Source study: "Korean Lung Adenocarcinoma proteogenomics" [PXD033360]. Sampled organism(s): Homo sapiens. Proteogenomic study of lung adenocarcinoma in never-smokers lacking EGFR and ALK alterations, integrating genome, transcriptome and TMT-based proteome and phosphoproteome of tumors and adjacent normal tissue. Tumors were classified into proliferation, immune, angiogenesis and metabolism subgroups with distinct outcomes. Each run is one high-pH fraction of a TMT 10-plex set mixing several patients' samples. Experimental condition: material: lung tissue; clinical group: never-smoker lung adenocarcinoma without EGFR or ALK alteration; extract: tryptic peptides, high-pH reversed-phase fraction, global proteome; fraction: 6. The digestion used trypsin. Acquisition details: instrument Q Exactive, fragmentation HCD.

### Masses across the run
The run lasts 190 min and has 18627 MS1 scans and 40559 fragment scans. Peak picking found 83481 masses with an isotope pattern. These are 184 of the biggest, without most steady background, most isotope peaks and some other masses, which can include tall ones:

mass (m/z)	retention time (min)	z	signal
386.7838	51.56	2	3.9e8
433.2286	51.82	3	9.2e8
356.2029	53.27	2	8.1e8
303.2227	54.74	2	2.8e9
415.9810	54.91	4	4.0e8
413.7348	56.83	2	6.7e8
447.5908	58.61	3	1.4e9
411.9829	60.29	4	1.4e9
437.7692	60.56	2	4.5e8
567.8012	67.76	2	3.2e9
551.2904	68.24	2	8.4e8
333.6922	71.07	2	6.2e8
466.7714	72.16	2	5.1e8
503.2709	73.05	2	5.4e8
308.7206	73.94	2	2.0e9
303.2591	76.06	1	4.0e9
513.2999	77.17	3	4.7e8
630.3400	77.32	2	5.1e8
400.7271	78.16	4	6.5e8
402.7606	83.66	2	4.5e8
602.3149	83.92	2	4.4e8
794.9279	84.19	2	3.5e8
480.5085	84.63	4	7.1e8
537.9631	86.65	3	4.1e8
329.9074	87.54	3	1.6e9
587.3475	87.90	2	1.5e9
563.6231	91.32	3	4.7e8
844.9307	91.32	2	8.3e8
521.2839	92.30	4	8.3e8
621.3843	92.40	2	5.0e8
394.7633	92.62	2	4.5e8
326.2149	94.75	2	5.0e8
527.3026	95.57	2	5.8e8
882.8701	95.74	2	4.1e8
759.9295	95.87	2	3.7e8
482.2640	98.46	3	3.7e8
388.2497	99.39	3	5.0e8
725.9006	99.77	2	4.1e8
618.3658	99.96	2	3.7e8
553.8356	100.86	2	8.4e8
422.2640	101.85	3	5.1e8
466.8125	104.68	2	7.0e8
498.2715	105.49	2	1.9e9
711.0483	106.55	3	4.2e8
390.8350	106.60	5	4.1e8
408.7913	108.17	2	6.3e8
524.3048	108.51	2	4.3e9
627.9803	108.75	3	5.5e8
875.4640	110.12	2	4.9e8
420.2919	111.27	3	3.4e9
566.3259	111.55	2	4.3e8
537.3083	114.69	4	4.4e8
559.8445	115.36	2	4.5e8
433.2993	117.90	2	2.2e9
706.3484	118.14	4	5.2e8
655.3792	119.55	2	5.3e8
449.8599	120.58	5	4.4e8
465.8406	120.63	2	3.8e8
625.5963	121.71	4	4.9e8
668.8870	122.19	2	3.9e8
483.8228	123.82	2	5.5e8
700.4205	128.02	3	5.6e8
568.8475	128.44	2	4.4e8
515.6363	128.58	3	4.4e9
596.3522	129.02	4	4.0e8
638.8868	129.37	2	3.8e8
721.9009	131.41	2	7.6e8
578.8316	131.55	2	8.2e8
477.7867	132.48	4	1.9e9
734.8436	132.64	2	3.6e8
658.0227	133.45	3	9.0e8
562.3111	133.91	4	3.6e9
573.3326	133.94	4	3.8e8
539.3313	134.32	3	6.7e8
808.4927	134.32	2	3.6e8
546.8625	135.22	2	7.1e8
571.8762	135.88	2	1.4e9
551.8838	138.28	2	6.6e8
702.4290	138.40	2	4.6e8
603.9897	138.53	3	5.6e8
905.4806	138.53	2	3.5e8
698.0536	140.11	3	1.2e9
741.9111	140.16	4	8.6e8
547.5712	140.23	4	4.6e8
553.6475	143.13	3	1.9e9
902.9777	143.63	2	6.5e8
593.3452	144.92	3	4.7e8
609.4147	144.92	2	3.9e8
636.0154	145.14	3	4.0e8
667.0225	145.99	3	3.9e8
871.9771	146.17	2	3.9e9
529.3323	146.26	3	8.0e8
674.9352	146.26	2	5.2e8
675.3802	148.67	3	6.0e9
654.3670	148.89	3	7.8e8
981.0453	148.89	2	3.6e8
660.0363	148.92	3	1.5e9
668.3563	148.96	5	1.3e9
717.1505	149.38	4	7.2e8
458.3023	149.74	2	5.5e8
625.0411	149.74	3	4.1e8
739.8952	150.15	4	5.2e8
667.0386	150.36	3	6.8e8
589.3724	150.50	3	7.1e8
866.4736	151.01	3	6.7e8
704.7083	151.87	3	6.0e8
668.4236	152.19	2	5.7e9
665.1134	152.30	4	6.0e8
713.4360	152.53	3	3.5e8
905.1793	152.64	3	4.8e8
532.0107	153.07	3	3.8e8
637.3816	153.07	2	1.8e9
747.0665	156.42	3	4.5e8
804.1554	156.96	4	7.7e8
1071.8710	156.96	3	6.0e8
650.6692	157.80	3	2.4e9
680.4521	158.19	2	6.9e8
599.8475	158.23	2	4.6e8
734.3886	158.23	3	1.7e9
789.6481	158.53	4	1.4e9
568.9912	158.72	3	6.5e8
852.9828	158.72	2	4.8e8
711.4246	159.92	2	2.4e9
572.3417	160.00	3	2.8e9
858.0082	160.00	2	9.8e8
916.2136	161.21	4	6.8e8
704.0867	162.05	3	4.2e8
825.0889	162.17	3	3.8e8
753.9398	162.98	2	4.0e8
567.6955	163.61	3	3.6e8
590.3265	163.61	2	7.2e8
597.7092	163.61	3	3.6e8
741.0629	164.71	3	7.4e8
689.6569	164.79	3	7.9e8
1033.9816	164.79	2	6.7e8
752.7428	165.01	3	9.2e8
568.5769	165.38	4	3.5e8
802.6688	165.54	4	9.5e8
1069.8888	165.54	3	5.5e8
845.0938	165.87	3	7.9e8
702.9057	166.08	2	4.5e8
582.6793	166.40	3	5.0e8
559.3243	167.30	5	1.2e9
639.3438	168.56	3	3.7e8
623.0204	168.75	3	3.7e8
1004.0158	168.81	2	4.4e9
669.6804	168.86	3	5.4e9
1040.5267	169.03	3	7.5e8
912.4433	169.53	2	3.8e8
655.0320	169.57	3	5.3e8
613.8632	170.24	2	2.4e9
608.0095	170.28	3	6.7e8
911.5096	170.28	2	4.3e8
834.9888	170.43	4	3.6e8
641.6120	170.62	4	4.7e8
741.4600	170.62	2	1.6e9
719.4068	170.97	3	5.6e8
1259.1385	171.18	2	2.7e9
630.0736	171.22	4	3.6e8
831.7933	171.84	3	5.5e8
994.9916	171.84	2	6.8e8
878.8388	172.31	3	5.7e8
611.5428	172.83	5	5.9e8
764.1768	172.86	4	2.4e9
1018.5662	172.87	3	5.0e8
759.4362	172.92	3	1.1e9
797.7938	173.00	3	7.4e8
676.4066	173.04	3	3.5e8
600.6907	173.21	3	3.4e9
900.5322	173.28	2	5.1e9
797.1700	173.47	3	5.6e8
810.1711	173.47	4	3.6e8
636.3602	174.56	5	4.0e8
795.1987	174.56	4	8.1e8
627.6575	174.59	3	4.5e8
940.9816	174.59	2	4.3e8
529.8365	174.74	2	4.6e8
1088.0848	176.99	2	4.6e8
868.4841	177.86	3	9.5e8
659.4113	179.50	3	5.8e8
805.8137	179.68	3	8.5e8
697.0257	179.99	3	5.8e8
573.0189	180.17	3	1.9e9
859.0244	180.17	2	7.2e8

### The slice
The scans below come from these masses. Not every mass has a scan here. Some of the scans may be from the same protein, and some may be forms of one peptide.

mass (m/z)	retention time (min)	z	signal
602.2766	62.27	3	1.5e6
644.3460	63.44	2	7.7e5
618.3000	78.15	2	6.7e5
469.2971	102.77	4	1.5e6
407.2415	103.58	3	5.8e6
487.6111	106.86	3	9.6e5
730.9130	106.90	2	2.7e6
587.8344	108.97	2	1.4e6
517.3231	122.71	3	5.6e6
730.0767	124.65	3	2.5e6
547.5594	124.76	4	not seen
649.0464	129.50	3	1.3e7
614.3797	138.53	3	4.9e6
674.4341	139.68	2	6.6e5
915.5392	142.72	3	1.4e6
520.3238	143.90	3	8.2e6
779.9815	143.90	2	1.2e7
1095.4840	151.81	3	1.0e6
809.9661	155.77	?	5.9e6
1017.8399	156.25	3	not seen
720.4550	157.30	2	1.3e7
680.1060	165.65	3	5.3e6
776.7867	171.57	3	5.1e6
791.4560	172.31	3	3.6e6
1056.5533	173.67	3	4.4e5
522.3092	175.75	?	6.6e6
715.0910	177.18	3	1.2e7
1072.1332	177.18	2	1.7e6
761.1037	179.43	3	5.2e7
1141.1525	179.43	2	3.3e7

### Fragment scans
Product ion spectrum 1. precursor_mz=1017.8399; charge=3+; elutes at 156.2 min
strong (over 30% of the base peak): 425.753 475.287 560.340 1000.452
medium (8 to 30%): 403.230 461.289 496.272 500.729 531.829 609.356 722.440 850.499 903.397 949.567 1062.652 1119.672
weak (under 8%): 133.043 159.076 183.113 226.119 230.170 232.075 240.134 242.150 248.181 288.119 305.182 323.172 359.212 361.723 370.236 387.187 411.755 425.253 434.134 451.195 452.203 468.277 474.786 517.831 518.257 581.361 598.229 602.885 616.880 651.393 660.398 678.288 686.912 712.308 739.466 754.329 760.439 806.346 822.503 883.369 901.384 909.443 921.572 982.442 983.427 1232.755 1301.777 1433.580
Marked peaks:
| m/z | ion |
|---|---|
| 133.043 | imm. C(cam) |
| 159.076 | internal SA |
| 226.119 | internal PQ |
| 230.170 | cleaved tag |
| 232.075 | internal C[Carbamidomethyl]A |
| 242.150 | internal LQ |
| 288.119 | internal SAE |
| 305.182 | b3(2+) |
| 323.172 | internal PPQ |
| 359.212 | b1 |
| 361.723 | b4(2+) |
| 387.187 | internal SAEV |
| 403.230 | y3 |
| 425.753 | b5(2+) |
| 434.134 | internal C[Carbamidomethyl]ASD |
| 452.203 | y7(2+) |
| 468.277 | a2 |
| 475.287 | b6(2+) |
| 496.272 | b2 |
| 500.729 | y8(2+) |
| 518.257 | y4 |
| 531.829 | b7(2+) |
| 560.340 | b8(2+) |
| 581.361 | a3 |
| 598.229 | internal PPQC[Carbamidomethyl]D |
| 609.356 | b3 |
| 616.880 | b9(2+) |
| 651.393 | b10-18(2+) |
| 660.398 | b10(2+) |
| 678.288 | y5 |
| 686.912 | b11-18(2+) |
| 722.440 | b4 |
| 754.329 | internal PPQC[Carbamidomethyl]DR |
| 760.439 | b12(2+) |
| 806.346 | y6 |
| 822.503 | a5 |
| 850.499 | b5 |
| 901.384 | y16-18(2+) |
| 903.397 | y7 |
| 921.572 | a6 |
| 949.567 | b6 |
| 982.442 | y8-18 |
| 983.427 | y8-17 |
| 1000.452 | y8 |
| 1062.652 | b7 |
| 1119.672 | b8 |
| 1232.755 | b9 |
| 1301.777 | b10-18 |
| 1433.580 | y12 |
Putative peptide: [TMT6plex]-EHILQVLGISAEVC[Carbamidomethyl]ASDPPQC[Carbamidomethyl]DREV - 99%
Source protein: Prostamide/prostaglandin F synthase (PRXL2B, Q8TBF2)

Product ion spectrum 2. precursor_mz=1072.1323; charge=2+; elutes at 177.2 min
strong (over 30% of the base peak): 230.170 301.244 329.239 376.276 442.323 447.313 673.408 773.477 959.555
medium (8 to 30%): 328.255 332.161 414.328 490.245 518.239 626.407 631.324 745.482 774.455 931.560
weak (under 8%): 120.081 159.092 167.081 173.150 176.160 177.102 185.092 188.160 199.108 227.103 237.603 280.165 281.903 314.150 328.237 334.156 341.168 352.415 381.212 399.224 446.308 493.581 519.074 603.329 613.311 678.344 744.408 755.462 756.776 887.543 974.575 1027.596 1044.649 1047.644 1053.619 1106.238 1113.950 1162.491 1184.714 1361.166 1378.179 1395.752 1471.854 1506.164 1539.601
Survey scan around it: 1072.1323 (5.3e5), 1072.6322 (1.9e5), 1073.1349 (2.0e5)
Marked peaks:
| m/z | ion |
|---|---|
| 120.081 | imm. F |
| 159.092 | imm. W |
| 167.081 | internal PS-18 |
| 185.092 | internal PS |
| 199.108 | internal TP |
| 227.103 | internal PE |
| 230.170 | cleaved tag |
| 301.244 | a1 |
| 314.150 | internal PSF-18 |
| 329.239 | b1 |
| 332.161 | internal PSF |
| 334.156 | internal FW |
| 376.276 | y1 |
| 399.224 | internal PSLT |
| 414.328 | a2 |
| 442.323 | b2 |
| 447.313 | y2 |
| 518.239 | internal PSFW |
| 626.407 | b4 |
| 631.324 | internal PSFWI |
| 673.408 | y4 |
| 745.482 | a5 |
| 755.462 | b5-18 |
| 773.477 | b5 |
| 774.455 | y5 |
| 887.543 | y6 |
| 931.560 | a6 |
| 959.555 | b6 |
| 974.575 | y7 |
| 1053.619 | y8-18 |
| 1184.714 | y9 |
Putative peptide: [TMT6plex]-VLPSFWIPSLTPEAK[TMT6plex] - 99%
Source protein: Nitric oxide synthase-interacting protein (NOSIP, Q9Y314)

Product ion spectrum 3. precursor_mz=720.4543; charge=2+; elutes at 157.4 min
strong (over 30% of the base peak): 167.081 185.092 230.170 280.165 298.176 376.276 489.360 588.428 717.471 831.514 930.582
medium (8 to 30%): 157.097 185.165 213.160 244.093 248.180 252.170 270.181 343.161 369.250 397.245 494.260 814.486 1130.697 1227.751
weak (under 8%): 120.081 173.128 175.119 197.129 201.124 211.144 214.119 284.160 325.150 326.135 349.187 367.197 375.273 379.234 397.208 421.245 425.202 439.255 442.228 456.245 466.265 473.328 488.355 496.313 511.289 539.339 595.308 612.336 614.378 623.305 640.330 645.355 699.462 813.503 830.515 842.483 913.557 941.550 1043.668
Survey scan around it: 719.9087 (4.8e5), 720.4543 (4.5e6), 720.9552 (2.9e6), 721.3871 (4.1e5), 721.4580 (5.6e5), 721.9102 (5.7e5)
Marked peaks:
| m/z | ion |
|---|---|
| 157.097 | internal PS-28 |
| 167.081 | internal PS-18 |
| 173.128 | internal SI-28 |
| 185.092 | internal PS |
| 185.165 | a2 |
| 201.124 | internal SI |
| 211.144 | internal LP |
| 213.160 | b2 |
| 214.119 | internal VN |
| 230.170 | cleaved tag |
| 244.093 | internal NE |
| 280.165 | internal LPS-18 |
| 298.176 | internal LPS |
| 325.150 | internal VNE-18 |
| 343.161 | internal VNE |
| 369.250 | a4 |
| 376.276 | y1 |
| 379.234 | b4-18 |
| 397.245 | b4 |
| 442.228 | internal VNEV |
| 456.245 | internal IVNE |
| 489.360 | y2 |
| 511.289 | internal PSIVN |
| 588.428 | y3 |
| 614.378 | y9(2+) |
| 640.330 | internal PSIVNE |
| 699.462 | y4-18 |
| 717.471 | y4 |
| 813.503 | y5-18 |
| 814.486 | y5-17 |
| 831.514 | y5 |
| 913.557 | y6-17 |
| 930.582 | y6 |
| 1043.668 | y7 |
| 1130.697 | y8 |
| 1227.751 | y9 |
Putative peptide: VLPSIVNEVLK[TMT6plex] - 99%
Source protein: Prohibitin-2 (PHB2, Q99623)

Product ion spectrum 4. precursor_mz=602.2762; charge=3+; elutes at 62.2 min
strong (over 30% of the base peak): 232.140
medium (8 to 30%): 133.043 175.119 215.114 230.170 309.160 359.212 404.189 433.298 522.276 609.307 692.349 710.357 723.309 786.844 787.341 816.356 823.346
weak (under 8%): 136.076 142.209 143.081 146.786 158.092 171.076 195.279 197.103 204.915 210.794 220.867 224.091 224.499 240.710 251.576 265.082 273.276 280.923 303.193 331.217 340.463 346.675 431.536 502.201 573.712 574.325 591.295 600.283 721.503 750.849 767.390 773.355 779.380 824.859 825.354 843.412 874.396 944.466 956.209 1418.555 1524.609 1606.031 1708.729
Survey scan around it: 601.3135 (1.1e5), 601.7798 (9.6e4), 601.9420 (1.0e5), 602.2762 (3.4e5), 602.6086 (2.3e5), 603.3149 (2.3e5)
Marked peaks:
| m/z | ion |
|---|---|
| 133.043 | imm. C(cam) |
| 136.076 | imm. Y |
| 158.092 | y1-17 |
| 175.119 | y1 |
| 215.114 | y2-17 |
| 230.170 | cleaved tag |
| 232.140 | y2 |
| 309.160 | y6(2+) |
| 331.217 | a1 |
| 359.212 | b1 |
| 404.189 | y4 |
| 522.276 | b2 |
| 591.295 | b3-18 |
| 600.283 | y6-17 |
| 609.307 | b3 |
| 692.349 | b4-18 |
| 710.357 | b4 |
| 723.309 | y13(2+) |
| 786.844 | b12(2+) |
| 787.341 | b12(2+) M+1 |
| 816.356 | y8-17 |
Putative peptide: [TMT6plex]-EYSTC[Carbamidomethyl]TSEGRGDGR via the M+1 peak - 99%
Source protein: Matrix metalloproteinase-9 (MMP9, P14780)

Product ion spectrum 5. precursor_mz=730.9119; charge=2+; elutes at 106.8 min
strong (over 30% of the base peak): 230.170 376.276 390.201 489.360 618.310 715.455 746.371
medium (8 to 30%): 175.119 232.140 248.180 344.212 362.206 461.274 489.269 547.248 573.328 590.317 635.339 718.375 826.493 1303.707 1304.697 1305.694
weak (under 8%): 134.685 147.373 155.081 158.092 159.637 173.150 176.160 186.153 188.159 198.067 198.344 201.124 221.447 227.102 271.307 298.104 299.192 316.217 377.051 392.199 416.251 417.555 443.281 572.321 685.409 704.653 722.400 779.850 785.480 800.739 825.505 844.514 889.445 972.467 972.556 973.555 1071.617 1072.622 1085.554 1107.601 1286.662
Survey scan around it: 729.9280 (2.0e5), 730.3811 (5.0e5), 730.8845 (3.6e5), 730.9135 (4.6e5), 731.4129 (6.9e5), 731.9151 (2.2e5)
Marked peaks:
| m/z | ion |
|---|---|
| 227.102 | internal PE |
| 230.170 | cleaved tag |
| 362.206 | a1 |
| 376.276 | y1 |
| 390.201 | b1 |
| 461.274 | a2 |
| 489.269 | b2 |
| 489.360 | y2 |
| 590.317 | a3 |
| 618.310 | b3 |
| 715.455 | y4 |
| 718.375 | a4 |
| 722.400 | precursor-17(2+) |
| 746.371 | b4 |
| 825.505 | y5-18 |
| 826.493 | y5-17 |
| 972.467 | b6 |
| 972.556 | y6 |
| 973.555 | y6 M+1 |
| 1071.617 | y7 |
| 1072.622 | y7 M+1 |
| 1085.554 | b7 |
Putative peptide: [TMT6plex]-C[Carbamidomethyl]VEQPELK[TMT6plex] - 99%
Source protein: Sortilin (SORT1, Q99523)

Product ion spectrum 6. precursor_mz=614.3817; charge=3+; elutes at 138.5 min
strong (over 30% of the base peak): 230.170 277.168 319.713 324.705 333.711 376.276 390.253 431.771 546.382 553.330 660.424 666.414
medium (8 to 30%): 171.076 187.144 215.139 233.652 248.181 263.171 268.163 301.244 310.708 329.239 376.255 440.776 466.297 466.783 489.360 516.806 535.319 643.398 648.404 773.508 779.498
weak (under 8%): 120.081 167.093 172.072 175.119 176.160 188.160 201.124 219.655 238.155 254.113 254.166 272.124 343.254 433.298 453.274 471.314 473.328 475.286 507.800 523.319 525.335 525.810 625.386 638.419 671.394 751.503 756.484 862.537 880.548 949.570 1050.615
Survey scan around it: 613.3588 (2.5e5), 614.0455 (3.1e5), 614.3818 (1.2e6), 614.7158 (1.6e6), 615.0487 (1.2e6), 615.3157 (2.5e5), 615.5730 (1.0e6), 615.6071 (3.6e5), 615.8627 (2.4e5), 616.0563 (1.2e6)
Marked peaks:
| m/z | ion |
|---|---|
| 172.072 | internal NG |
| 187.144 | internal LT-28 |
| 201.124 | internal SL |
| 215.139 | internal LT |
| 230.170 | cleaved tag |
| 233.652 | b2(2+) |
| 268.163 | b3-18(2+) |
| 277.168 | b3(2+) |
| 301.244 | a1 |
| 324.705 | b4-18(2+) |
| 329.239 | b1 |
| 333.711 | b4(2+) |
| 376.276 | y1 |
| 390.253 | b5(2+) |
| 431.771 | b6-18(2+) |
| 440.776 | b6(2+) |
| 466.297 | b2 |
| 475.286 | b7-18(2+) |
| 489.360 | y2 |
| 525.335 | a3 |
| 525.810 | b8-18(2+) |
| 535.319 | b3-18 |
| 546.382 | y3 |
| 553.330 | b3 |
| 638.419 | a4 |
| 643.398 | y4-17 |
| 648.404 | b4-18 |
| 660.424 | y4 |
| 666.414 | b4 |
| 751.503 | a5 |
| 756.484 | y5-17 |
| 773.508 | y5 |
| 779.498 | b5 |
| 862.537 | b6-18 |
| 880.548 | b6 |
| 949.570 | b7-18 |
| 1050.615 | b8-18 |
Putative peptide: [TMT6plex]-VHSLLTSTINGIK[TMT6plex] - 99%
Source protein: Unconventional myosin-Vb (MYO5B, Q9ULV0)

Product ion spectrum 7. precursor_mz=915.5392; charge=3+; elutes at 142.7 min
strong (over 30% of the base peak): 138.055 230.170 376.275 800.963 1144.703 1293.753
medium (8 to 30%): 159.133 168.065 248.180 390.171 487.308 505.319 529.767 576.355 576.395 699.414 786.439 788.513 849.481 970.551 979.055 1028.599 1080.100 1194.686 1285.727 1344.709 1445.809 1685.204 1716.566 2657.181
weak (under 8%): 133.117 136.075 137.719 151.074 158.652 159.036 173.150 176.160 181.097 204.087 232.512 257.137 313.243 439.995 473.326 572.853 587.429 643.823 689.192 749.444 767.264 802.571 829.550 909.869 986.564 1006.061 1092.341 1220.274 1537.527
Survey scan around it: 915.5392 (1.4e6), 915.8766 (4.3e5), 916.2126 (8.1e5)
Marked peaks:
| m/z | ion |
|---|---|
| 230.170 | cleaved tag |
| 376.275 | y1 |
| 487.308 | y2-18 |
| 505.319 | y2 |
| 572.853 | b6(2+) |
| 576.355 | y3 |
| 587.429 | b1 |
| 699.414 | b8-17(2+) |
| 788.513 | y5 |
| 800.963 | b10(2+) |
| 829.550 | b3 |
| 849.481 | b12-17(2+) |
| 909.869 | precursor-17(3+) |
| 970.551 | b14-17(2+) |
| 979.055 | b14(2+) |
| 1028.599 | b15(2+) |
| 1144.703 | b6 |
Putative peptide: [TMT6plex]-K[TMT6plex]LELSDNRVSGGLEVLAEK[TMT6plex] - 99%
Source protein: Acidic leucine-rich nuclear phosphoprotein 32 family member A (ANP32A, P39687)

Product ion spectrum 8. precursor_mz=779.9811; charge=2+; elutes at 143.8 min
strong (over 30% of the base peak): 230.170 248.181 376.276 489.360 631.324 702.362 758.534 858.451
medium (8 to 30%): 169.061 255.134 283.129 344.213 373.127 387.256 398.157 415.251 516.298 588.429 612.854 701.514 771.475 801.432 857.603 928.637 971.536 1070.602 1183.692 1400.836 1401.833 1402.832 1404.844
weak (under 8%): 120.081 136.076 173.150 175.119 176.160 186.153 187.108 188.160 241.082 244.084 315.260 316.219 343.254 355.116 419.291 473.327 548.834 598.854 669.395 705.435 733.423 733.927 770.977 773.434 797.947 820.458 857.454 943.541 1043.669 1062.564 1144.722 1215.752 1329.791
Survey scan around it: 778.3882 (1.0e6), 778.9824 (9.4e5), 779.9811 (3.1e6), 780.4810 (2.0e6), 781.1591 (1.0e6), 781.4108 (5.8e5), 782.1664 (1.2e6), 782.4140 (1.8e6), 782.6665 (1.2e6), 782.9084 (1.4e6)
Marked peaks:
| m/z | ion |
|---|---|
| 230.170 | cleaved tag |
| 316.219 | a1 |
| 344.213 | b1 |
| 376.276 | y1 |
| 387.256 | a2 |
| 415.251 | b2 |
| 489.360 | y2 |
| 516.298 | b3 |
| 588.429 | y3 |
| 631.324 | b4 |
| 701.514 | y4 |
| 702.362 | b5 |
| 758.534 | y5 |
| 770.977 | precursor-18(2+) |
| 771.475 | precursor-17(2+) |
| 773.434 | a6 |
| 801.432 | b6 |
| 857.603 | y6 |
| 858.451 | b7 |
| 928.637 | y7 |
| 943.541 | a8 |
| 971.536 | b8 |
| 1043.669 | y8 |
| 1070.602 | b9 |
| 1144.722 | y9 |
| 1183.692 | b10 |
| 1215.752 | y10 |
Putative peptide: [TMT6plex]-NATDAVGIVLK[TMT6plex] - 99%
Source protein: Small ribosomal subunit protein mS29 (DAP3, P51398)

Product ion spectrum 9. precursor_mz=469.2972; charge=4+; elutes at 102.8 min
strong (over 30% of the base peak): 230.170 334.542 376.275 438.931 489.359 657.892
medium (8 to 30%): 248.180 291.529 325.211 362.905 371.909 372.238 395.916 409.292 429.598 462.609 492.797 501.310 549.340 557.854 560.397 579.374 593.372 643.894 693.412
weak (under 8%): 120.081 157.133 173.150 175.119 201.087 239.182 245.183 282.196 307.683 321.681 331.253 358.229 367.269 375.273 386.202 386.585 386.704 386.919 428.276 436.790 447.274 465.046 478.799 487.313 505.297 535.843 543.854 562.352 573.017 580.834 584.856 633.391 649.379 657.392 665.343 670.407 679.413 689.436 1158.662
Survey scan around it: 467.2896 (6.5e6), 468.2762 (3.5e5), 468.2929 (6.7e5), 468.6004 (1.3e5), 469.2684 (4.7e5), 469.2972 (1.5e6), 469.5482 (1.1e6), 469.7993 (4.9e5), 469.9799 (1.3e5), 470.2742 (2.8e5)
Marked peaks:
| m/z | ion |
|---|---|
| 201.087 | internal AE |
| 230.170 | cleaved tag |
| 245.183 | y2(2+) |
| 291.529 | b3(3+) |
| 334.542 | b4(3+) |
| 372.238 | b5(3+) |
| 376.275 | y1 |
| 395.916 | b6(3+) |
| 428.276 | b3-17(2+) |
| 436.790 | b3(2+) |
| 438.931 | b7(3+) |
| 462.609 | b8(3+) |
| 489.359 | y2 |
| 492.797 | b4-17(2+) |
| 501.310 | b4(2+) |
| 549.340 | b5-17(2+) |
| 557.854 | b5(2+) |
| 560.397 | y3 |
| 584.856 | b6-17(2+) |
| 593.372 | b6(2+) |
| 649.379 | b7-17(2+) |
| 657.892 | b7(2+) |
| 689.436 | y4 |
| 693.412 | b8(2+) |
Putative peptide: [TMT6plex]-RK[TMT6plex]EELAEALK[TMT6plex] - 99%
Source protein: DNA replication licensing factor MCM4 (MCM4, P33991)

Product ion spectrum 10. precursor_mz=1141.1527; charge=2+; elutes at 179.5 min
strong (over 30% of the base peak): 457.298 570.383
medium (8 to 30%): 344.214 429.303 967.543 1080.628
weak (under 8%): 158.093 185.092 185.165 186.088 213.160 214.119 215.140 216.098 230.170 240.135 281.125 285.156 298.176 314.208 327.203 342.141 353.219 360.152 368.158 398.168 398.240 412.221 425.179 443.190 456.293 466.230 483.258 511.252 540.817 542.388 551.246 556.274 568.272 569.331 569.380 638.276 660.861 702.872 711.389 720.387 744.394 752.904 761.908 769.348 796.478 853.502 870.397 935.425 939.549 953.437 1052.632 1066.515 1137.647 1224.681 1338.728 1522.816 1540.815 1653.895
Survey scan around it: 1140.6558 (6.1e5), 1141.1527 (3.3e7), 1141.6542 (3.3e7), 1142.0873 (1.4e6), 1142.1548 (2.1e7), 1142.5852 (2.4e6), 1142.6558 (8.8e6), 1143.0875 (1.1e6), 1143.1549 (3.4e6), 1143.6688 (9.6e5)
Marked peaks:
| m/z | ion |
|---|---|
| 158.093 | internal NA-28 |
| 185.165 | internal LV-28 |
| 186.088 | internal NA |
| 213.160 | internal LV |
| 214.119 | internal VN |
| 215.140 | internal TL |
| 216.098 | internal NT |
| 230.170 | cleaved tag |
| 285.156 | internal GNI |
| 314.208 | internal TLV |
| 327.203 | internal LVN |
| 344.214 | b1 |
| 360.152 | internal GSNT |
| 398.168 | internal PEGN |
| 398.240 | y4-18 |
| 429.303 | a2 |
| 457.298 | b2 |
| 511.252 | internal PEGNI |
| 542.388 | a3 |
| 568.272 | internal PEGNIG |
| 570.383 | b3 |
| 796.478 | b5 |
| 853.502 | b6 |
| 939.549 | a7 |
| 967.543 | b7 |
| 1052.632 | a8 |
| 1080.628 | b8 |
| 1137.647 | b9 |
| 1224.681 | b10 |
| 1338.728 | b11 |
| 1522.816 | b13-18 |
| 1540.815 | b13 |
| 1653.895 | b14 |
Putative peptide: [TMT6plex]-NLIPEGNIGSNTTLVLVNAI - 99%
Source protein: Serpin B3 (SERPINB3, P29508)

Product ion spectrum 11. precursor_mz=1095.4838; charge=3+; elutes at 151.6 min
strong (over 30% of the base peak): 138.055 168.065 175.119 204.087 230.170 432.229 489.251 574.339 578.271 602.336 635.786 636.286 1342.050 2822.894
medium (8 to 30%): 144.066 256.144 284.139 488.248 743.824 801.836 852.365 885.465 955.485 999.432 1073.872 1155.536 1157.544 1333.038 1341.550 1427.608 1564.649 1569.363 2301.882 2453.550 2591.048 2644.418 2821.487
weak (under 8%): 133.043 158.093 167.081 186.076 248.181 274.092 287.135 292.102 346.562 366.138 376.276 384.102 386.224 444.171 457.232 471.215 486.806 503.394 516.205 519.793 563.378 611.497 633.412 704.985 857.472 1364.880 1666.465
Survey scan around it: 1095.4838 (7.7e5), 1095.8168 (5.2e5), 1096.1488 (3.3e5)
Marked peaks:
| m/z | ion |
|---|---|
| 133.043 | imm. C(cam) |
| 158.093 | y1-17 |
| 175.119 | y1 |
| 230.170 | cleaved tag |
| 256.144 | internal PW-28 |
| 284.139 | internal PW |
| 287.135 | y2-17 |
| 432.229 | b2 |
| 444.171 | internal PWC[Carbamidomethyl] |
| 471.215 | y4-17 |
| 488.248 | y4 |
| 489.251 | b3 |
| 574.339 | a4 |
| 578.271 | y9(2+) |
| 602.336 | b4 |
| 635.786 | y10(2+) |
| 636.286 | y10(2+) M+1 |
| 743.824 | y12(2+) |
| 852.365 | y7 |
| 857.472 | a6 |
| 885.465 | b6 |
| 999.432 | y8 |
| 1155.536 | y9 |
| 1333.038 | y22-17(2+) |
| 1341.550 | y22(2+) |
| 1342.050 | y22(2+) M+1 |
Putative peptide: [TMT6plex]-SDGLPWC[Carbamidomethyl]STTANYDTDDRFGFC[Carbamidomethyl]PSER via the M+1 peak - 90%
Source protein: Matrix metalloproteinase-9 (MMP9, P14780)

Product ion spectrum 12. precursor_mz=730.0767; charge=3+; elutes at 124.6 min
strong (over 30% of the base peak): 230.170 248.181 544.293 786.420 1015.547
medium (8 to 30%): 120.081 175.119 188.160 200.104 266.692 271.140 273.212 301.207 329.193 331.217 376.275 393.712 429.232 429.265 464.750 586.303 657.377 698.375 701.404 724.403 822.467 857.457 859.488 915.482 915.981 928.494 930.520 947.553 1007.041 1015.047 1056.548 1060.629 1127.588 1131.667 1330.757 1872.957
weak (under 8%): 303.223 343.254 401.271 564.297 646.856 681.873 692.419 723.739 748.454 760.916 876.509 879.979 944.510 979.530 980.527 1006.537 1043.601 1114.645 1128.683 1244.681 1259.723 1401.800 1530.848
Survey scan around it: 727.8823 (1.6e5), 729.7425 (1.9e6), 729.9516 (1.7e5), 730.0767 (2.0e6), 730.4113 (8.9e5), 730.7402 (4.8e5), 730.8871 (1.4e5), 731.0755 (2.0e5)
Marked peaks:
| m/z | ion |
|---|---|
| 200.104 | internal AQ |
| 230.170 | cleaved tag |
| 266.692 | y2(2+) |
| 271.140 | internal AAQ |
| 273.212 | a1 |
| 301.207 | b1 |
| 376.275 | y1 |
| 401.271 | a2 |
| 429.265 | b2 |
| 544.293 | b3 |
| 657.377 | b4 |
| 701.404 | y11(2+) |
| 723.739 | precursor-18(3+) |
| 748.454 | y4 |
| 786.420 | b5 |
| 822.467 | y13(2+) |
| 857.457 | b6 |
| 859.488 | y5-17 |
| 876.509 | y5 |
| 879.979 | y14(2+) |
| 928.494 | b7 |
| 930.520 | y6-17 |
| 947.553 | y6 |
| 1043.601 | y7-17 |
| 1056.548 | b8 |
| 1060.629 | y7 |
| 1114.645 | y8-17 |
| 1127.588 | b9 |
| 1131.667 | y8 |
| 1259.723 | y9 |
| 1330.757 | y10 |
| 1401.800 | y11 |
| 1530.848 | y12 |
Putative peptide: [TMT6plex]-AQDLEAAQALAQSERK[TMT6plex] via the M+1 peak - 99%
Source protein: Unconventional myosin-Vb (MYO5B, Q9ULV0)

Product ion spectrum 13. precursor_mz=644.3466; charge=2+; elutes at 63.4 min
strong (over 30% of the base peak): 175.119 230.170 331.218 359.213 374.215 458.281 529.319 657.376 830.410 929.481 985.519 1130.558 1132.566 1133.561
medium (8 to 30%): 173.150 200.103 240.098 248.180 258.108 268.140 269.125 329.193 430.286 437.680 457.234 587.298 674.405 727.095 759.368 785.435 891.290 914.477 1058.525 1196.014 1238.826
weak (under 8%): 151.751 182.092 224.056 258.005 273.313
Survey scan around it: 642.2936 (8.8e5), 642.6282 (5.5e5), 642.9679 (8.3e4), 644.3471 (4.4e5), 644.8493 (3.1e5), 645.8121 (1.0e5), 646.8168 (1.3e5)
Marked peaks:
| m/z | ion |
|---|---|
| 175.119 | y1 |
| 200.103 | internal AQ |
| 230.170 | cleaved tag |
| 240.098 | internal QE-18 |
| 258.108 | internal QE |
| 331.218 | a1 |
| 359.213 | b1 |
| 374.215 | y3 |
| 430.286 | a2 |
| 458.281 | b2 |
| 529.319 | b3 |
| 657.376 | b4 |
| 759.368 | y6 |
| 785.435 | b5 |
| 830.410 | y7 |
| 914.477 | b6 |
| 929.481 | y8 |
| 985.519 | b7 |
Putative peptide: [TMT6plex]-Q[Deamidated]VAQQEAQR - 99%
Source protein: Prohibitin-2 (PHB2, Q99623)

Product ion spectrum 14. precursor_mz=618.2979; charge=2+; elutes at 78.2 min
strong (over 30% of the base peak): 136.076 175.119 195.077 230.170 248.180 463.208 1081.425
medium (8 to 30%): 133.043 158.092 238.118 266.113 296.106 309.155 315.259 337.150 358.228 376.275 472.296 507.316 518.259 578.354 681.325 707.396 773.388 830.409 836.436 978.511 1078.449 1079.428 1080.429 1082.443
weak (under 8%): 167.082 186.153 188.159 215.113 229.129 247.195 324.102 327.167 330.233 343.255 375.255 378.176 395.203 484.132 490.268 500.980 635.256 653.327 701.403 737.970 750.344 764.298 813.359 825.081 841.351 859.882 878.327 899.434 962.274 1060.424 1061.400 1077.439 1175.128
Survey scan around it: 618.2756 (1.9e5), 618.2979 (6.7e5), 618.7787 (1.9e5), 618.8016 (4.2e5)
Marked peaks:
| m/z | ion |
|---|---|
| 133.043 | imm. C(cam) |
| 158.092 | y1-17 |
| 175.119 | y1 |
| 229.129 | y2-17 |
| 230.170 | cleaved tag |
| 315.259 | a1 |
| 343.255 | b1 |
| 463.208 | y4 |
| 472.296 | b2 |
| 635.256 | y6 |
| 764.298 | y7 |
| 773.388 | b5 |
| 830.409 | b6 |
Putative peptide: [TMT6plex]-LEEGDGC[Carbamidomethyl]AR - 99%
Source protein: Isoform 2 of Alpha-adducin (ADD1, P35611-2) (or a close relative)

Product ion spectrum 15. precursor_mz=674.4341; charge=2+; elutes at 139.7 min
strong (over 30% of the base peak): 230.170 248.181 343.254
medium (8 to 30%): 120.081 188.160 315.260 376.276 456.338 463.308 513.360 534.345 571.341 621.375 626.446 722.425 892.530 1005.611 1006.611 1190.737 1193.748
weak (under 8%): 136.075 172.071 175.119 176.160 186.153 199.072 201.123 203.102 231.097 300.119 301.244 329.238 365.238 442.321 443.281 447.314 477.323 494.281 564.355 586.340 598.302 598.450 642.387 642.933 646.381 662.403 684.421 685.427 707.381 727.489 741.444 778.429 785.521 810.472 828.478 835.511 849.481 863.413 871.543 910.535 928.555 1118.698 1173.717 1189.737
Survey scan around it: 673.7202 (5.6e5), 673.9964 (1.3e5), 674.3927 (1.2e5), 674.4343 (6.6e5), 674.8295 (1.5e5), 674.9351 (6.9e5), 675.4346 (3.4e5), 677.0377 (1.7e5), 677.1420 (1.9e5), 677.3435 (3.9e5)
Marked peaks:
| m/z | ion |
|---|---|
| 230.170 | cleaved tag |
| 315.260 | a1 |
| 343.254 | b1 |
| 376.276 | y1 |
| 456.338 | b2 |
| 477.323 | y2 |
| 513.360 | b3 |
| 564.355 | y3 |
| 598.450 | a4 |
| 621.375 | y4 |
| 626.446 | b4 |
| 722.425 | y5 |
| 727.489 | b5 |
| 835.511 | y6 |
| 871.543 | b7 |
| 892.530 | y7 |
| 1005.611 | y8 |
| 1006.611 | y8 M+1 |
Putative peptide: [TMT6plex]-LLGLTGSTK[TMT6plex] - 99%
Source protein: Protein SCO2 homolog, mitochondrial (SCO2, O43819)

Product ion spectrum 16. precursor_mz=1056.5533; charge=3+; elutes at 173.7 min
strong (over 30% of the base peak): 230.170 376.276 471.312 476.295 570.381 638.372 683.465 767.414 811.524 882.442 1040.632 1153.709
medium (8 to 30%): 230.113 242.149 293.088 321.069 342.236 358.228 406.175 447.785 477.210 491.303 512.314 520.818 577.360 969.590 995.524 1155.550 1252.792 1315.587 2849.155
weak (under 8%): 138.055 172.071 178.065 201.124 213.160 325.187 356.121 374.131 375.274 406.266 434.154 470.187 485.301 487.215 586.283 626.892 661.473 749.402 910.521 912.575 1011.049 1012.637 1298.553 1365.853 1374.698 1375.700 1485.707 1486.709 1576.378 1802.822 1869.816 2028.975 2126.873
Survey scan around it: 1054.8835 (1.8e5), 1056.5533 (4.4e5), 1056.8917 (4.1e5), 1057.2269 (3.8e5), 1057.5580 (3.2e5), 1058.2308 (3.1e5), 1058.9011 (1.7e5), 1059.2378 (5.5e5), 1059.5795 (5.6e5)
Marked peaks:
| m/z | ion |
|---|---|
| 201.124 | internal LS |
| 213.160 | internal LV |
| 230.113 | internal QT |
| 230.170 | cleaved tag |
| 242.149 | internal LQ |
| 321.069 | internal C[Carbamidomethyl]C[Carbamidomethyl] |
| 358.228 | b1 |
| 376.276 | y1 |
| 434.154 | internal IC[Carbamidomethyl]C[Carbamidomethyl] |
| 471.312 | b2 |
| 491.303 | y2 |
| 570.381 | b3 |
| 638.372 | y3 |
| 683.465 | b4 |
| 749.402 | y4-18 |
| 767.414 | y4 |
| 811.524 | b5 |
| 882.442 | y5 |
| 912.575 | b6 |
| 969.590 | b7 |
| 995.524 | y6 |
| 1012.637 | a8 |
| 1040.632 | b8 |
| 1153.709 | b9 |
| 1155.550 | y7 |
| 1252.792 | b10 |
| 1298.553 | y8-17 |
| 1315.587 | y8 |
Putative peptide: [TMT6plex]-QLVLQTGALVLSDN[Deamidated]GIC[Carbamidomethyl]C[Carbamidomethyl]IDEFDK[TMT6plex] - 65%; else [TMT6plex]-QLVLQTGALVLSDNGIC[Carbamidomethyl]C[Carbamidomethyl]IDEFDK[TMT6plex] via the M+1 peak - 25%
Deamidation and a 13C precursor both add about 1 Da.
Source protein: DNA replication licensing factor MCM4 (MCM4, P33991)

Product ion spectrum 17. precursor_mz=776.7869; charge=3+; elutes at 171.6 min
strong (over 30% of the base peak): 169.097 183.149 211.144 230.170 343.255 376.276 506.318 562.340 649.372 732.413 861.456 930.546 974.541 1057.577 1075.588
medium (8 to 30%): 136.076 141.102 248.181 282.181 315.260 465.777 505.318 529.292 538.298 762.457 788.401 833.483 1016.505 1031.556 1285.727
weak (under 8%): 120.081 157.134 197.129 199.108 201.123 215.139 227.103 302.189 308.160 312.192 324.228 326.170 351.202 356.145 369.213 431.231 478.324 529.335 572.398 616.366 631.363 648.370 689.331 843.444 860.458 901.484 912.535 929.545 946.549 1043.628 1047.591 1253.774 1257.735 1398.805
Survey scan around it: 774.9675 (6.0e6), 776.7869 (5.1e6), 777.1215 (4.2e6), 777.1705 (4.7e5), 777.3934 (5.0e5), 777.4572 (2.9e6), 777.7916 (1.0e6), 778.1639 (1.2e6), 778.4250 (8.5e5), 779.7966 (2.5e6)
Marked peaks:
| m/z | ion |
|---|---|
| 136.076 | imm. Y |
| 141.102 | internal PA-28 |
| 169.097 | internal PA |
| 183.149 | internal PL-28 |
| 197.129 | internal IT-18 |
| 199.108 | internal TP |
| 201.123 | internal IS |
| 211.144 | internal PL |
| 215.139 | internal IT |
| 227.103 | internal PE |
| 230.170 | cleaved tag |
| 282.181 | internal LPA |
| 312.192 | internal ITP |
| 315.260 | a1 |
| 324.228 | internal PLL |
| 343.255 | b1 |
| 356.145 | internal PEE |
| 369.213 | internal PAIS |
| 376.276 | y1 |
| 465.777 | y7(2+) |
| 478.324 | a2 |
| 505.318 | y2 |
| 506.318 | b2 |
| 562.340 | y3 |
| 631.363 | y4-18 |
| 649.372 | y4 |
| 732.413 | b4 |
| 762.457 | y5 |
| 843.444 | b5-18 |
| 861.456 | b5 |
| 912.535 | y7-18 |
| 930.546 | y7 |
| 946.549 | a6 |
| 974.541 | b6 |
| 1043.628 | y8 |
| 1047.591 | a7 |
| 1057.577 | b7-18 |
| 1075.588 | b7 |
| 1253.774 | y10 |
| 1257.735 | a9 |
| 1285.727 | b9 |
| 1398.805 | b10 |
Putative peptide: [TMT6plex]-IYPEEITPLLPAISGEK[TMT6plex] - 99%
Source protein: Ral GTPase-activating protein subunit alpha-2 (RALGAPA2, Q2PPJ7)

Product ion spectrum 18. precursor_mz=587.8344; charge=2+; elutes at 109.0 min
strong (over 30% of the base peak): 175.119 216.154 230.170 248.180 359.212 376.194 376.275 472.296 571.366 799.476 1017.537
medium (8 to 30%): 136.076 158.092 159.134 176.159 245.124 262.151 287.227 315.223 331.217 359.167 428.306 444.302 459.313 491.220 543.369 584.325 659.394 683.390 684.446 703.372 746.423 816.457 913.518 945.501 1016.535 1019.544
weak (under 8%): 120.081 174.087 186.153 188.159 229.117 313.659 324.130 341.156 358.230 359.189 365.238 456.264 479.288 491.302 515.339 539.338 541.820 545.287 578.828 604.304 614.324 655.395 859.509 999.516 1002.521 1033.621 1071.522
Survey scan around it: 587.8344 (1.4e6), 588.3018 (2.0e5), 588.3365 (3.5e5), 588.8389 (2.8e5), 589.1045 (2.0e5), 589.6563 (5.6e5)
Marked peaks:
| m/z | ion |
|---|---|
| 158.092 | y1-17 |
| 175.119 | y1 |
| 229.117 | internal LD |
| 230.170 | cleaved tag |
| 245.124 | y2-17 |
| 262.151 | y2 |
| 331.217 | a1 |
| 359.167 | y3-17 |
| 359.212 | b1 |
| 376.194 | y3 |
| 444.302 | a2 |
| 472.296 | b2 |
| 491.220 | y4 |
| 543.369 | a3 |
| 571.366 | b3 |
| 578.828 | precursor-18(2+) |
| 604.304 | y5 |
| 684.446 | b4 |
| 703.372 | y6 |
| 799.476 | b5 |
| 816.457 | y7 |
| 913.518 | b6 |
Putative peptide: [TMT6plex]-ELVLDNSR - 99%
Source protein: Acidic leucine-rich nuclear phosphoprotein 32 family member A (ANP32A, P39687)

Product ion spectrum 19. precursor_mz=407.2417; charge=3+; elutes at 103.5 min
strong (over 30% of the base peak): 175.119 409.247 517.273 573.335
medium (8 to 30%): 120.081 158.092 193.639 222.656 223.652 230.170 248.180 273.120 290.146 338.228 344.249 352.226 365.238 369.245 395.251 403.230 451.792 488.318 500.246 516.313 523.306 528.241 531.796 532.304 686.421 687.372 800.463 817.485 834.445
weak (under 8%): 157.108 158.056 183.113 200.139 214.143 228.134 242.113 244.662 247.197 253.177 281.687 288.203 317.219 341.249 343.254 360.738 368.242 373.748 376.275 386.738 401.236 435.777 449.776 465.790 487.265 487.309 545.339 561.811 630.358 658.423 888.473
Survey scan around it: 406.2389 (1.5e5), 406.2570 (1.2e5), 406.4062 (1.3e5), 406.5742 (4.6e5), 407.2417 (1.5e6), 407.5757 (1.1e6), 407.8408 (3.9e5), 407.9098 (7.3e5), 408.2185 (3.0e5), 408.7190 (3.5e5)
Marked peaks:
| m/z | ion |
|---|---|
| 120.081 | imm. F |
| 157.108 | y1-18 |
| 158.092 | y1-17 |
| 175.119 | y1 |
| 193.639 | b1(2+) |
| 200.139 | internal LN-28 |
| 228.134 | internal LN |
| 230.170 | cleaved tag |
| 273.120 | y2-17 |
| 290.146 | y2 |
| 352.226 | b4(2+) |
| 401.236 | precursor-18(3+) |
| 403.230 | y3 |
| 409.247 | b5(2+) |
| 465.790 | b6(2+) |
| 500.246 | y4-17 |
| 516.313 | b2-17 |
| 517.273 | y4 |
| 523.306 | b7(2+) |
| 573.335 | b3-17 |
| 630.358 | y5 |
| 686.421 | b4-17 |
| 687.372 | y6 |
| 800.463 | b5-17 |
| 817.485 | b5 |
| 834.445 | y7 |
Putative peptide: [TMT6plex]-RFGLNIDR - 99%
Source protein: NADH dehydrogenase [ubiquinone] iron-sulfur protein 5 (NDUFS5, O43920)

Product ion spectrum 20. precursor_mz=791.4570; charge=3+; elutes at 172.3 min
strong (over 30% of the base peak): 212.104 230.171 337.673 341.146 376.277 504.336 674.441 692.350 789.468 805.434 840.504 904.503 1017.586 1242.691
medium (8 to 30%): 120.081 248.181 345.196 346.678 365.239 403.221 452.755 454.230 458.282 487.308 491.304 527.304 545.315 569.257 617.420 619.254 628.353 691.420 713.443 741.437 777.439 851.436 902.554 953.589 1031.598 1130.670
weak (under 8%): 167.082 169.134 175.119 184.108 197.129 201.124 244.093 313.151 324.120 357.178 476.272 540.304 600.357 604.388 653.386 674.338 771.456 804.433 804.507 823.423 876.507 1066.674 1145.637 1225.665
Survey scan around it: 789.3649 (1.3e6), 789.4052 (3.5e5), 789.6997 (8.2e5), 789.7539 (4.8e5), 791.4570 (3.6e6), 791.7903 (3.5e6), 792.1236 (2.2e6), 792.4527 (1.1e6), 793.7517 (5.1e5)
Marked peaks:
| m/z | ion |
|---|---|
| 184.108 | internal PN-28 |
| 201.124 | internal LS |
| 212.104 | internal PN |
| 230.171 | cleaved tag |
| 244.093 | internal NE |
| 341.146 | internal PNE |
| 345.196 | b1 |
| 357.178 | internal NEI |
| 376.277 | y1 |
| 454.230 | internal LPNE |
| 458.282 | b2 |
| 487.308 | y2-17 |
| 504.336 | y2 |
| 527.304 | b3-18 |
| 545.315 | b3 |
| 569.257 | internal PNEID |
| 617.420 | y3 |
| 628.353 | b4-64 |
| 674.338 | b4-18 |
| 674.441 | y4 |
| 692.350 | b4 |
| 741.437 | b5-64 |
| 771.456 | y5-18 |
| 777.439 | a5 |
| 789.468 | y5 |
| 805.434 | b5 |
| 840.504 | b6-64 |
| 876.507 | a6 |
| 902.554 | y6 |
| 904.503 | b6 |
| 953.589 | b7-64 |
| 1017.586 | b7 |
| 1031.598 | y7 |
| 1066.674 | b8-64 |
| 1130.670 | b8 |
| 1145.637 | y8 |
| 1225.665 | y9-17 |
| 1242.691 | y9 |
Putative peptide: [TMT6plex]-DLSM[Oxidation]IVLLPNEIDGLQK[TMT6plex] - 99%
Source protein: Serpin B3 (SERPINB3, P29508) (or a close relative)

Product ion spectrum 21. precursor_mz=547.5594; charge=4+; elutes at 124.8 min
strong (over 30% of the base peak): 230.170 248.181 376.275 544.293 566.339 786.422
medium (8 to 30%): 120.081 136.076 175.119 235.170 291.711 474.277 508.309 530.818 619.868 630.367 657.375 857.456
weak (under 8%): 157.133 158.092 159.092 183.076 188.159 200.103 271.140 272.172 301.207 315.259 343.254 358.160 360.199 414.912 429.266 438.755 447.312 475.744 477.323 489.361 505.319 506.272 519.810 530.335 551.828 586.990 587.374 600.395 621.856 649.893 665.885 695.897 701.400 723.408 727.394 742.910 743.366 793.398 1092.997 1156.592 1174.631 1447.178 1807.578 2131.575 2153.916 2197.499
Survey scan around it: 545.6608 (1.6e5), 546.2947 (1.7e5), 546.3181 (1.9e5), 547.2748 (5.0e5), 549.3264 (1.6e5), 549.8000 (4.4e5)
Marked peaks:
| m/z | ion |
|---|---|
| 200.103 | internal AQ |
| 230.170 | cleaved tag |
| 271.140 | internal AAQ |
| 301.207 | b1 |
| 358.160 | internal DLE |
| 376.275 | y1 |
| 429.266 | b2 |
| 438.755 | y5(2+) |
| 474.277 | y6(2+) |
| 530.818 | y7(2+) |
| 544.293 | b3 |
| 566.339 | y8(2+) |
| 586.990 | y14(3+) |
| 621.856 | y9-17(2+) |
| 630.367 | y9(2+) |
| 657.375 | b4 |
| 665.885 | y10(2+) |
| 701.400 | y11(2+) |
| 786.422 | b5 |
| 857.456 | b6 |
Putative peptide: [TMT6plex]-AQDLEAAQALAQSERK[TMT6plex] - 99%
Source protein: Unconventional myosin-Vb (MYO5B, Q9ULV0)

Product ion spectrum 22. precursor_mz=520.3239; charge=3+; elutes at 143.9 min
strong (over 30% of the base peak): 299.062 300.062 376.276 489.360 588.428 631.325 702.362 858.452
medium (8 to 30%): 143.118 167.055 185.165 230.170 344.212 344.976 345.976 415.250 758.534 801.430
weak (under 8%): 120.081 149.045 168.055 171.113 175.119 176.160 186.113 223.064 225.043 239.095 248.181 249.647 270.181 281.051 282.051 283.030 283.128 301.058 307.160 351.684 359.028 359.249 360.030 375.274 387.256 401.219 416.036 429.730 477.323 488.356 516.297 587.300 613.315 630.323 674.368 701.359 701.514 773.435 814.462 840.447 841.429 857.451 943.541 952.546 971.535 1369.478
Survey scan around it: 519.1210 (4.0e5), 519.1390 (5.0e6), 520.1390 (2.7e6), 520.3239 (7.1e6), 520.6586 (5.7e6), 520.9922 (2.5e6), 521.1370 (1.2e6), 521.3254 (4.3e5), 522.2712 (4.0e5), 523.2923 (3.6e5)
The same neutral mass as scan 8, at another charge and at about the same time. The peaks in common include scan 8's b6, b7, b8, y1, y2, y3, y4 and y5.
Marked peaks:
| m/z | ion |
|---|---|
| 143.118 | internal AV-28 |
| 171.113 | internal AV |
| 230.170 | cleaved tag |
| 270.181 | internal VGI |
| 344.212 | b1 |
| 359.249 | y1-17 |
| 376.276 | y1 |
| 387.256 | a2 |
| 415.250 | b2 |
| 489.360 | y2 |
| 516.297 | b3 |
| 588.428 | y3 |
| 613.315 | b4-18 |
| 631.325 | b4 |
| 674.368 | a5 |
| 701.514 | y4 |
| 702.362 | b5 |
| 758.534 | y5 |
| 773.435 | a6 |
| 801.430 | b6 |
| 840.447 | b7-18 |
| 841.429 | b7-17 |
| 858.452 | b7 |
| 943.541 | a8 |
| 971.535 | b8 |
Putative peptide: [TMT6plex]-NATDAVGIVLK[TMT6plex] - 99%
Source protein: Small ribosomal subunit protein mS29 (DAP3, P51398)

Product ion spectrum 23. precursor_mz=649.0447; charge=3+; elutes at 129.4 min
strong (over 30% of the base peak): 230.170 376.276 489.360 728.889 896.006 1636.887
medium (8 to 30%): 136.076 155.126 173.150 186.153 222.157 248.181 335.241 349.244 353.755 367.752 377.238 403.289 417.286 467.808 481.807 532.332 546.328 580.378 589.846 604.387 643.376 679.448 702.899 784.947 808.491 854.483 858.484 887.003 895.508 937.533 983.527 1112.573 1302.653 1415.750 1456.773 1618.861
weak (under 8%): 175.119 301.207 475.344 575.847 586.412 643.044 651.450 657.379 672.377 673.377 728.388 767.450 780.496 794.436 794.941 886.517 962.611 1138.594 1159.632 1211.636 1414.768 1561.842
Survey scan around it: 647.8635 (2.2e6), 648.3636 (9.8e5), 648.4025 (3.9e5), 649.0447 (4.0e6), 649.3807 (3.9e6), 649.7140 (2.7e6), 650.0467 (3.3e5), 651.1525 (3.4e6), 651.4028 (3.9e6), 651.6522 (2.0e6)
Marked peaks:
| m/z | ion |
|---|---|
| 136.076 | imm. Y |
| 230.170 | cleaved tag |
| 349.244 | a1 |
| 367.752 | b2(2+) |
| 376.276 | y1 |
| 377.238 | b1 |
| 417.286 | b3(2+) |
| 481.807 | b4(2+) |
| 489.360 | y2 |
| 546.328 | b5(2+) |
| 589.846 | b6(2+) |
| 604.387 | y3 |
| 643.044 | precursor-18(3+) |
| 643.376 | precursor-17(3+) |
| 728.889 | b8(2+) |
| 767.450 | y4 |
| 784.947 | y9(2+) |
| 854.483 | y5 |
| 962.611 | b4 |
| 983.527 | y6 |
| 1112.573 | y7 |
| 1211.636 | y8 |
| 1456.773 | b8 |
Putative peptide: [TMT6plex]-FK[TMT6plex]VEESYDLK[TMT6plex] - 99%
Source protein: Serpin B3 (SERPINB3, P29508)

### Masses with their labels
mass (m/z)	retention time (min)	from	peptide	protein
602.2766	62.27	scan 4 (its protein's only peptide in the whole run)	[TMT6plex]-EYSTC[Carbamidomethyl]TSEGRGDGR via the M+1 peak	MMP9 (rests on one peptide)
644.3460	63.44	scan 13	[TMT6plex]-Q[Deamidated]VAQQEAQR	PHB2
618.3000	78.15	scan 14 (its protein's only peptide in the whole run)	[TMT6plex]-LEEGDGC[Carbamidomethyl]AR	ADD1 (or a close relative) (rests on one peptide)
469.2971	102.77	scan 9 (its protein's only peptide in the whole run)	[TMT6plex]-RK[TMT6plex]EELAEALK[TMT6plex]	MCM4 (rests on one peptide)
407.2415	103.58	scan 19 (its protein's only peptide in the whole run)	[TMT6plex]-RFGLNIDR	NDUFS5 (rests on one peptide)
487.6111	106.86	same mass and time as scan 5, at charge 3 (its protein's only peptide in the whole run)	[TMT6plex]-C[Carbamidomethyl]VEQPELK[TMT6plex]	SORT1 (rests on one peptide)
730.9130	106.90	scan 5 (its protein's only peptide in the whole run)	[TMT6plex]-C[Carbamidomethyl]VEQPELK[TMT6plex]	SORT1 (rests on one peptide)
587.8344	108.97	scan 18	[TMT6plex]-ELVLDNSR	ANP32A
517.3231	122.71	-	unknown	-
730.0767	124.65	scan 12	[TMT6plex]-AQDLEAAQALAQSERK[TMT6plex] via the M+1 peak	MYO5B
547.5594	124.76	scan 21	[TMT6plex]-AQDLEAAQALAQSERK[TMT6plex]	MYO5B
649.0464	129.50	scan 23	[TMT6plex]-FK[TMT6plex]VEESYDLK[TMT6plex]	SERPINB3
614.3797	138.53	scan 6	[TMT6plex]-VHSLLTSTINGIK[TMT6plex]	MYO5B
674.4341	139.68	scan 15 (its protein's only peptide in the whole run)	[TMT6plex]-LLGLTGSTK[TMT6plex]	SCO2 (rests on one peptide)
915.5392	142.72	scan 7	[TMT6plex]-K[TMT6plex]LELSDNRVSGGLEVLAEK[TMT6plex]	ANP32A
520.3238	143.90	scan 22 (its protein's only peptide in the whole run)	[TMT6plex]-NATDAVGIVLK[TMT6plex]	DAP3 (rests on one peptide)
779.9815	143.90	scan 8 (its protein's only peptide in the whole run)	[TMT6plex]-NATDAVGIVLK[TMT6plex]	DAP3 (rests on one peptide)
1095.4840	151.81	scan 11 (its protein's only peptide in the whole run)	[TMT6plex]-SDGLPWC[Carbamidomethyl]STTANYDTDDRFGFC[Carbamidomethyl]PSER via the M+1 peak	MMP9 (rests on one peptide)
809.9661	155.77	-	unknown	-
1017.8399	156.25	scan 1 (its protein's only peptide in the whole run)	[TMT6plex]-EHILQVLGISAEVC[Carbamidomethyl]ASDPPQC[Carbamidomethyl]DREV	PRXL2B (rests on one peptide)
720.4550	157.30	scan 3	VLPSIVNEVLK[TMT6plex]	PHB2
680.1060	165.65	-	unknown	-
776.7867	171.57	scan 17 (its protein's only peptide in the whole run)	[TMT6plex]-IYPEEITPLLPAISGEK[TMT6plex]	RALGAPA2 (rests on one peptide)
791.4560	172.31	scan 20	[TMT6plex]-DLSM[Oxidation]IVLLPNEIDGLQK[TMT6plex]	SERPINB3 (or a close relative)
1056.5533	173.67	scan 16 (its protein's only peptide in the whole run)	[TMT6plex]-QLVLQTGALVLSDN[Deamidated]GIC[Carbamidomethyl]C[Carbamidomethyl]IDEFDK[TMT6plex] (uncertain)	MCM4 (rests on one peptide)
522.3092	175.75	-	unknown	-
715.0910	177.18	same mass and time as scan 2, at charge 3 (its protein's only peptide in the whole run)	[TMT6plex]-VLPSFWIPSLTPEAK[TMT6plex]	NOSIP (rests on one peptide)
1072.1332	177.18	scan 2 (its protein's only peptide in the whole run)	[TMT6plex]-VLPSFWIPSLTPEAK[TMT6plex]	NOSIP (rests on one peptide)
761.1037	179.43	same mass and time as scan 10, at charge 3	[TMT6plex]-NLIPEGNIGSNTTLVLVNAI	SERPINB3
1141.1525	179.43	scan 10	[TMT6plex]-NLIPEGNIGSNTTLVLVNAI	SERPINB3

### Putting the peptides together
- Scans 3 and 13: 2 peptides of Prohibitin-2 (PHB2, Q99623). These scans cover residues 132-142 and 201-209 of its 299 residues.
- Scans 4 and 11: 2 peptides of Matrix metalloproteinase-9 (MMP9, P14780). These scans cover residues 250-275 and 357-370 of its 707 residues.
- Scans 6, 12 and 21: 2 peptides of Unconventional myosin-Vb (MYO5B, Q9ULV0). These scans cover residues 1434-1449 and 1521-1533 of its 1848 residues.
- Scans 7 and 18: 2 peptides of Acidic leucine-rich nuclear phosphoprotein 32 family member A (ANP32A, P39687). These scans cover residues 21-28 and 68-86 of its 249 residues.
- Scans 9 and 16: 2 peptides of DNA replication licensing factor MCM4 (MCM4, P33991). These scans cover residues 555-578 and 797-806 of its 863 residues.
- Scans 10, 20 and 23: 3 peptides of Serpin B3 (SERPINB3, P29508). These scans cover residues 161-180, 240-256 and 287-296 of its 390 residues. 1 of the peptides could also come from a close relative.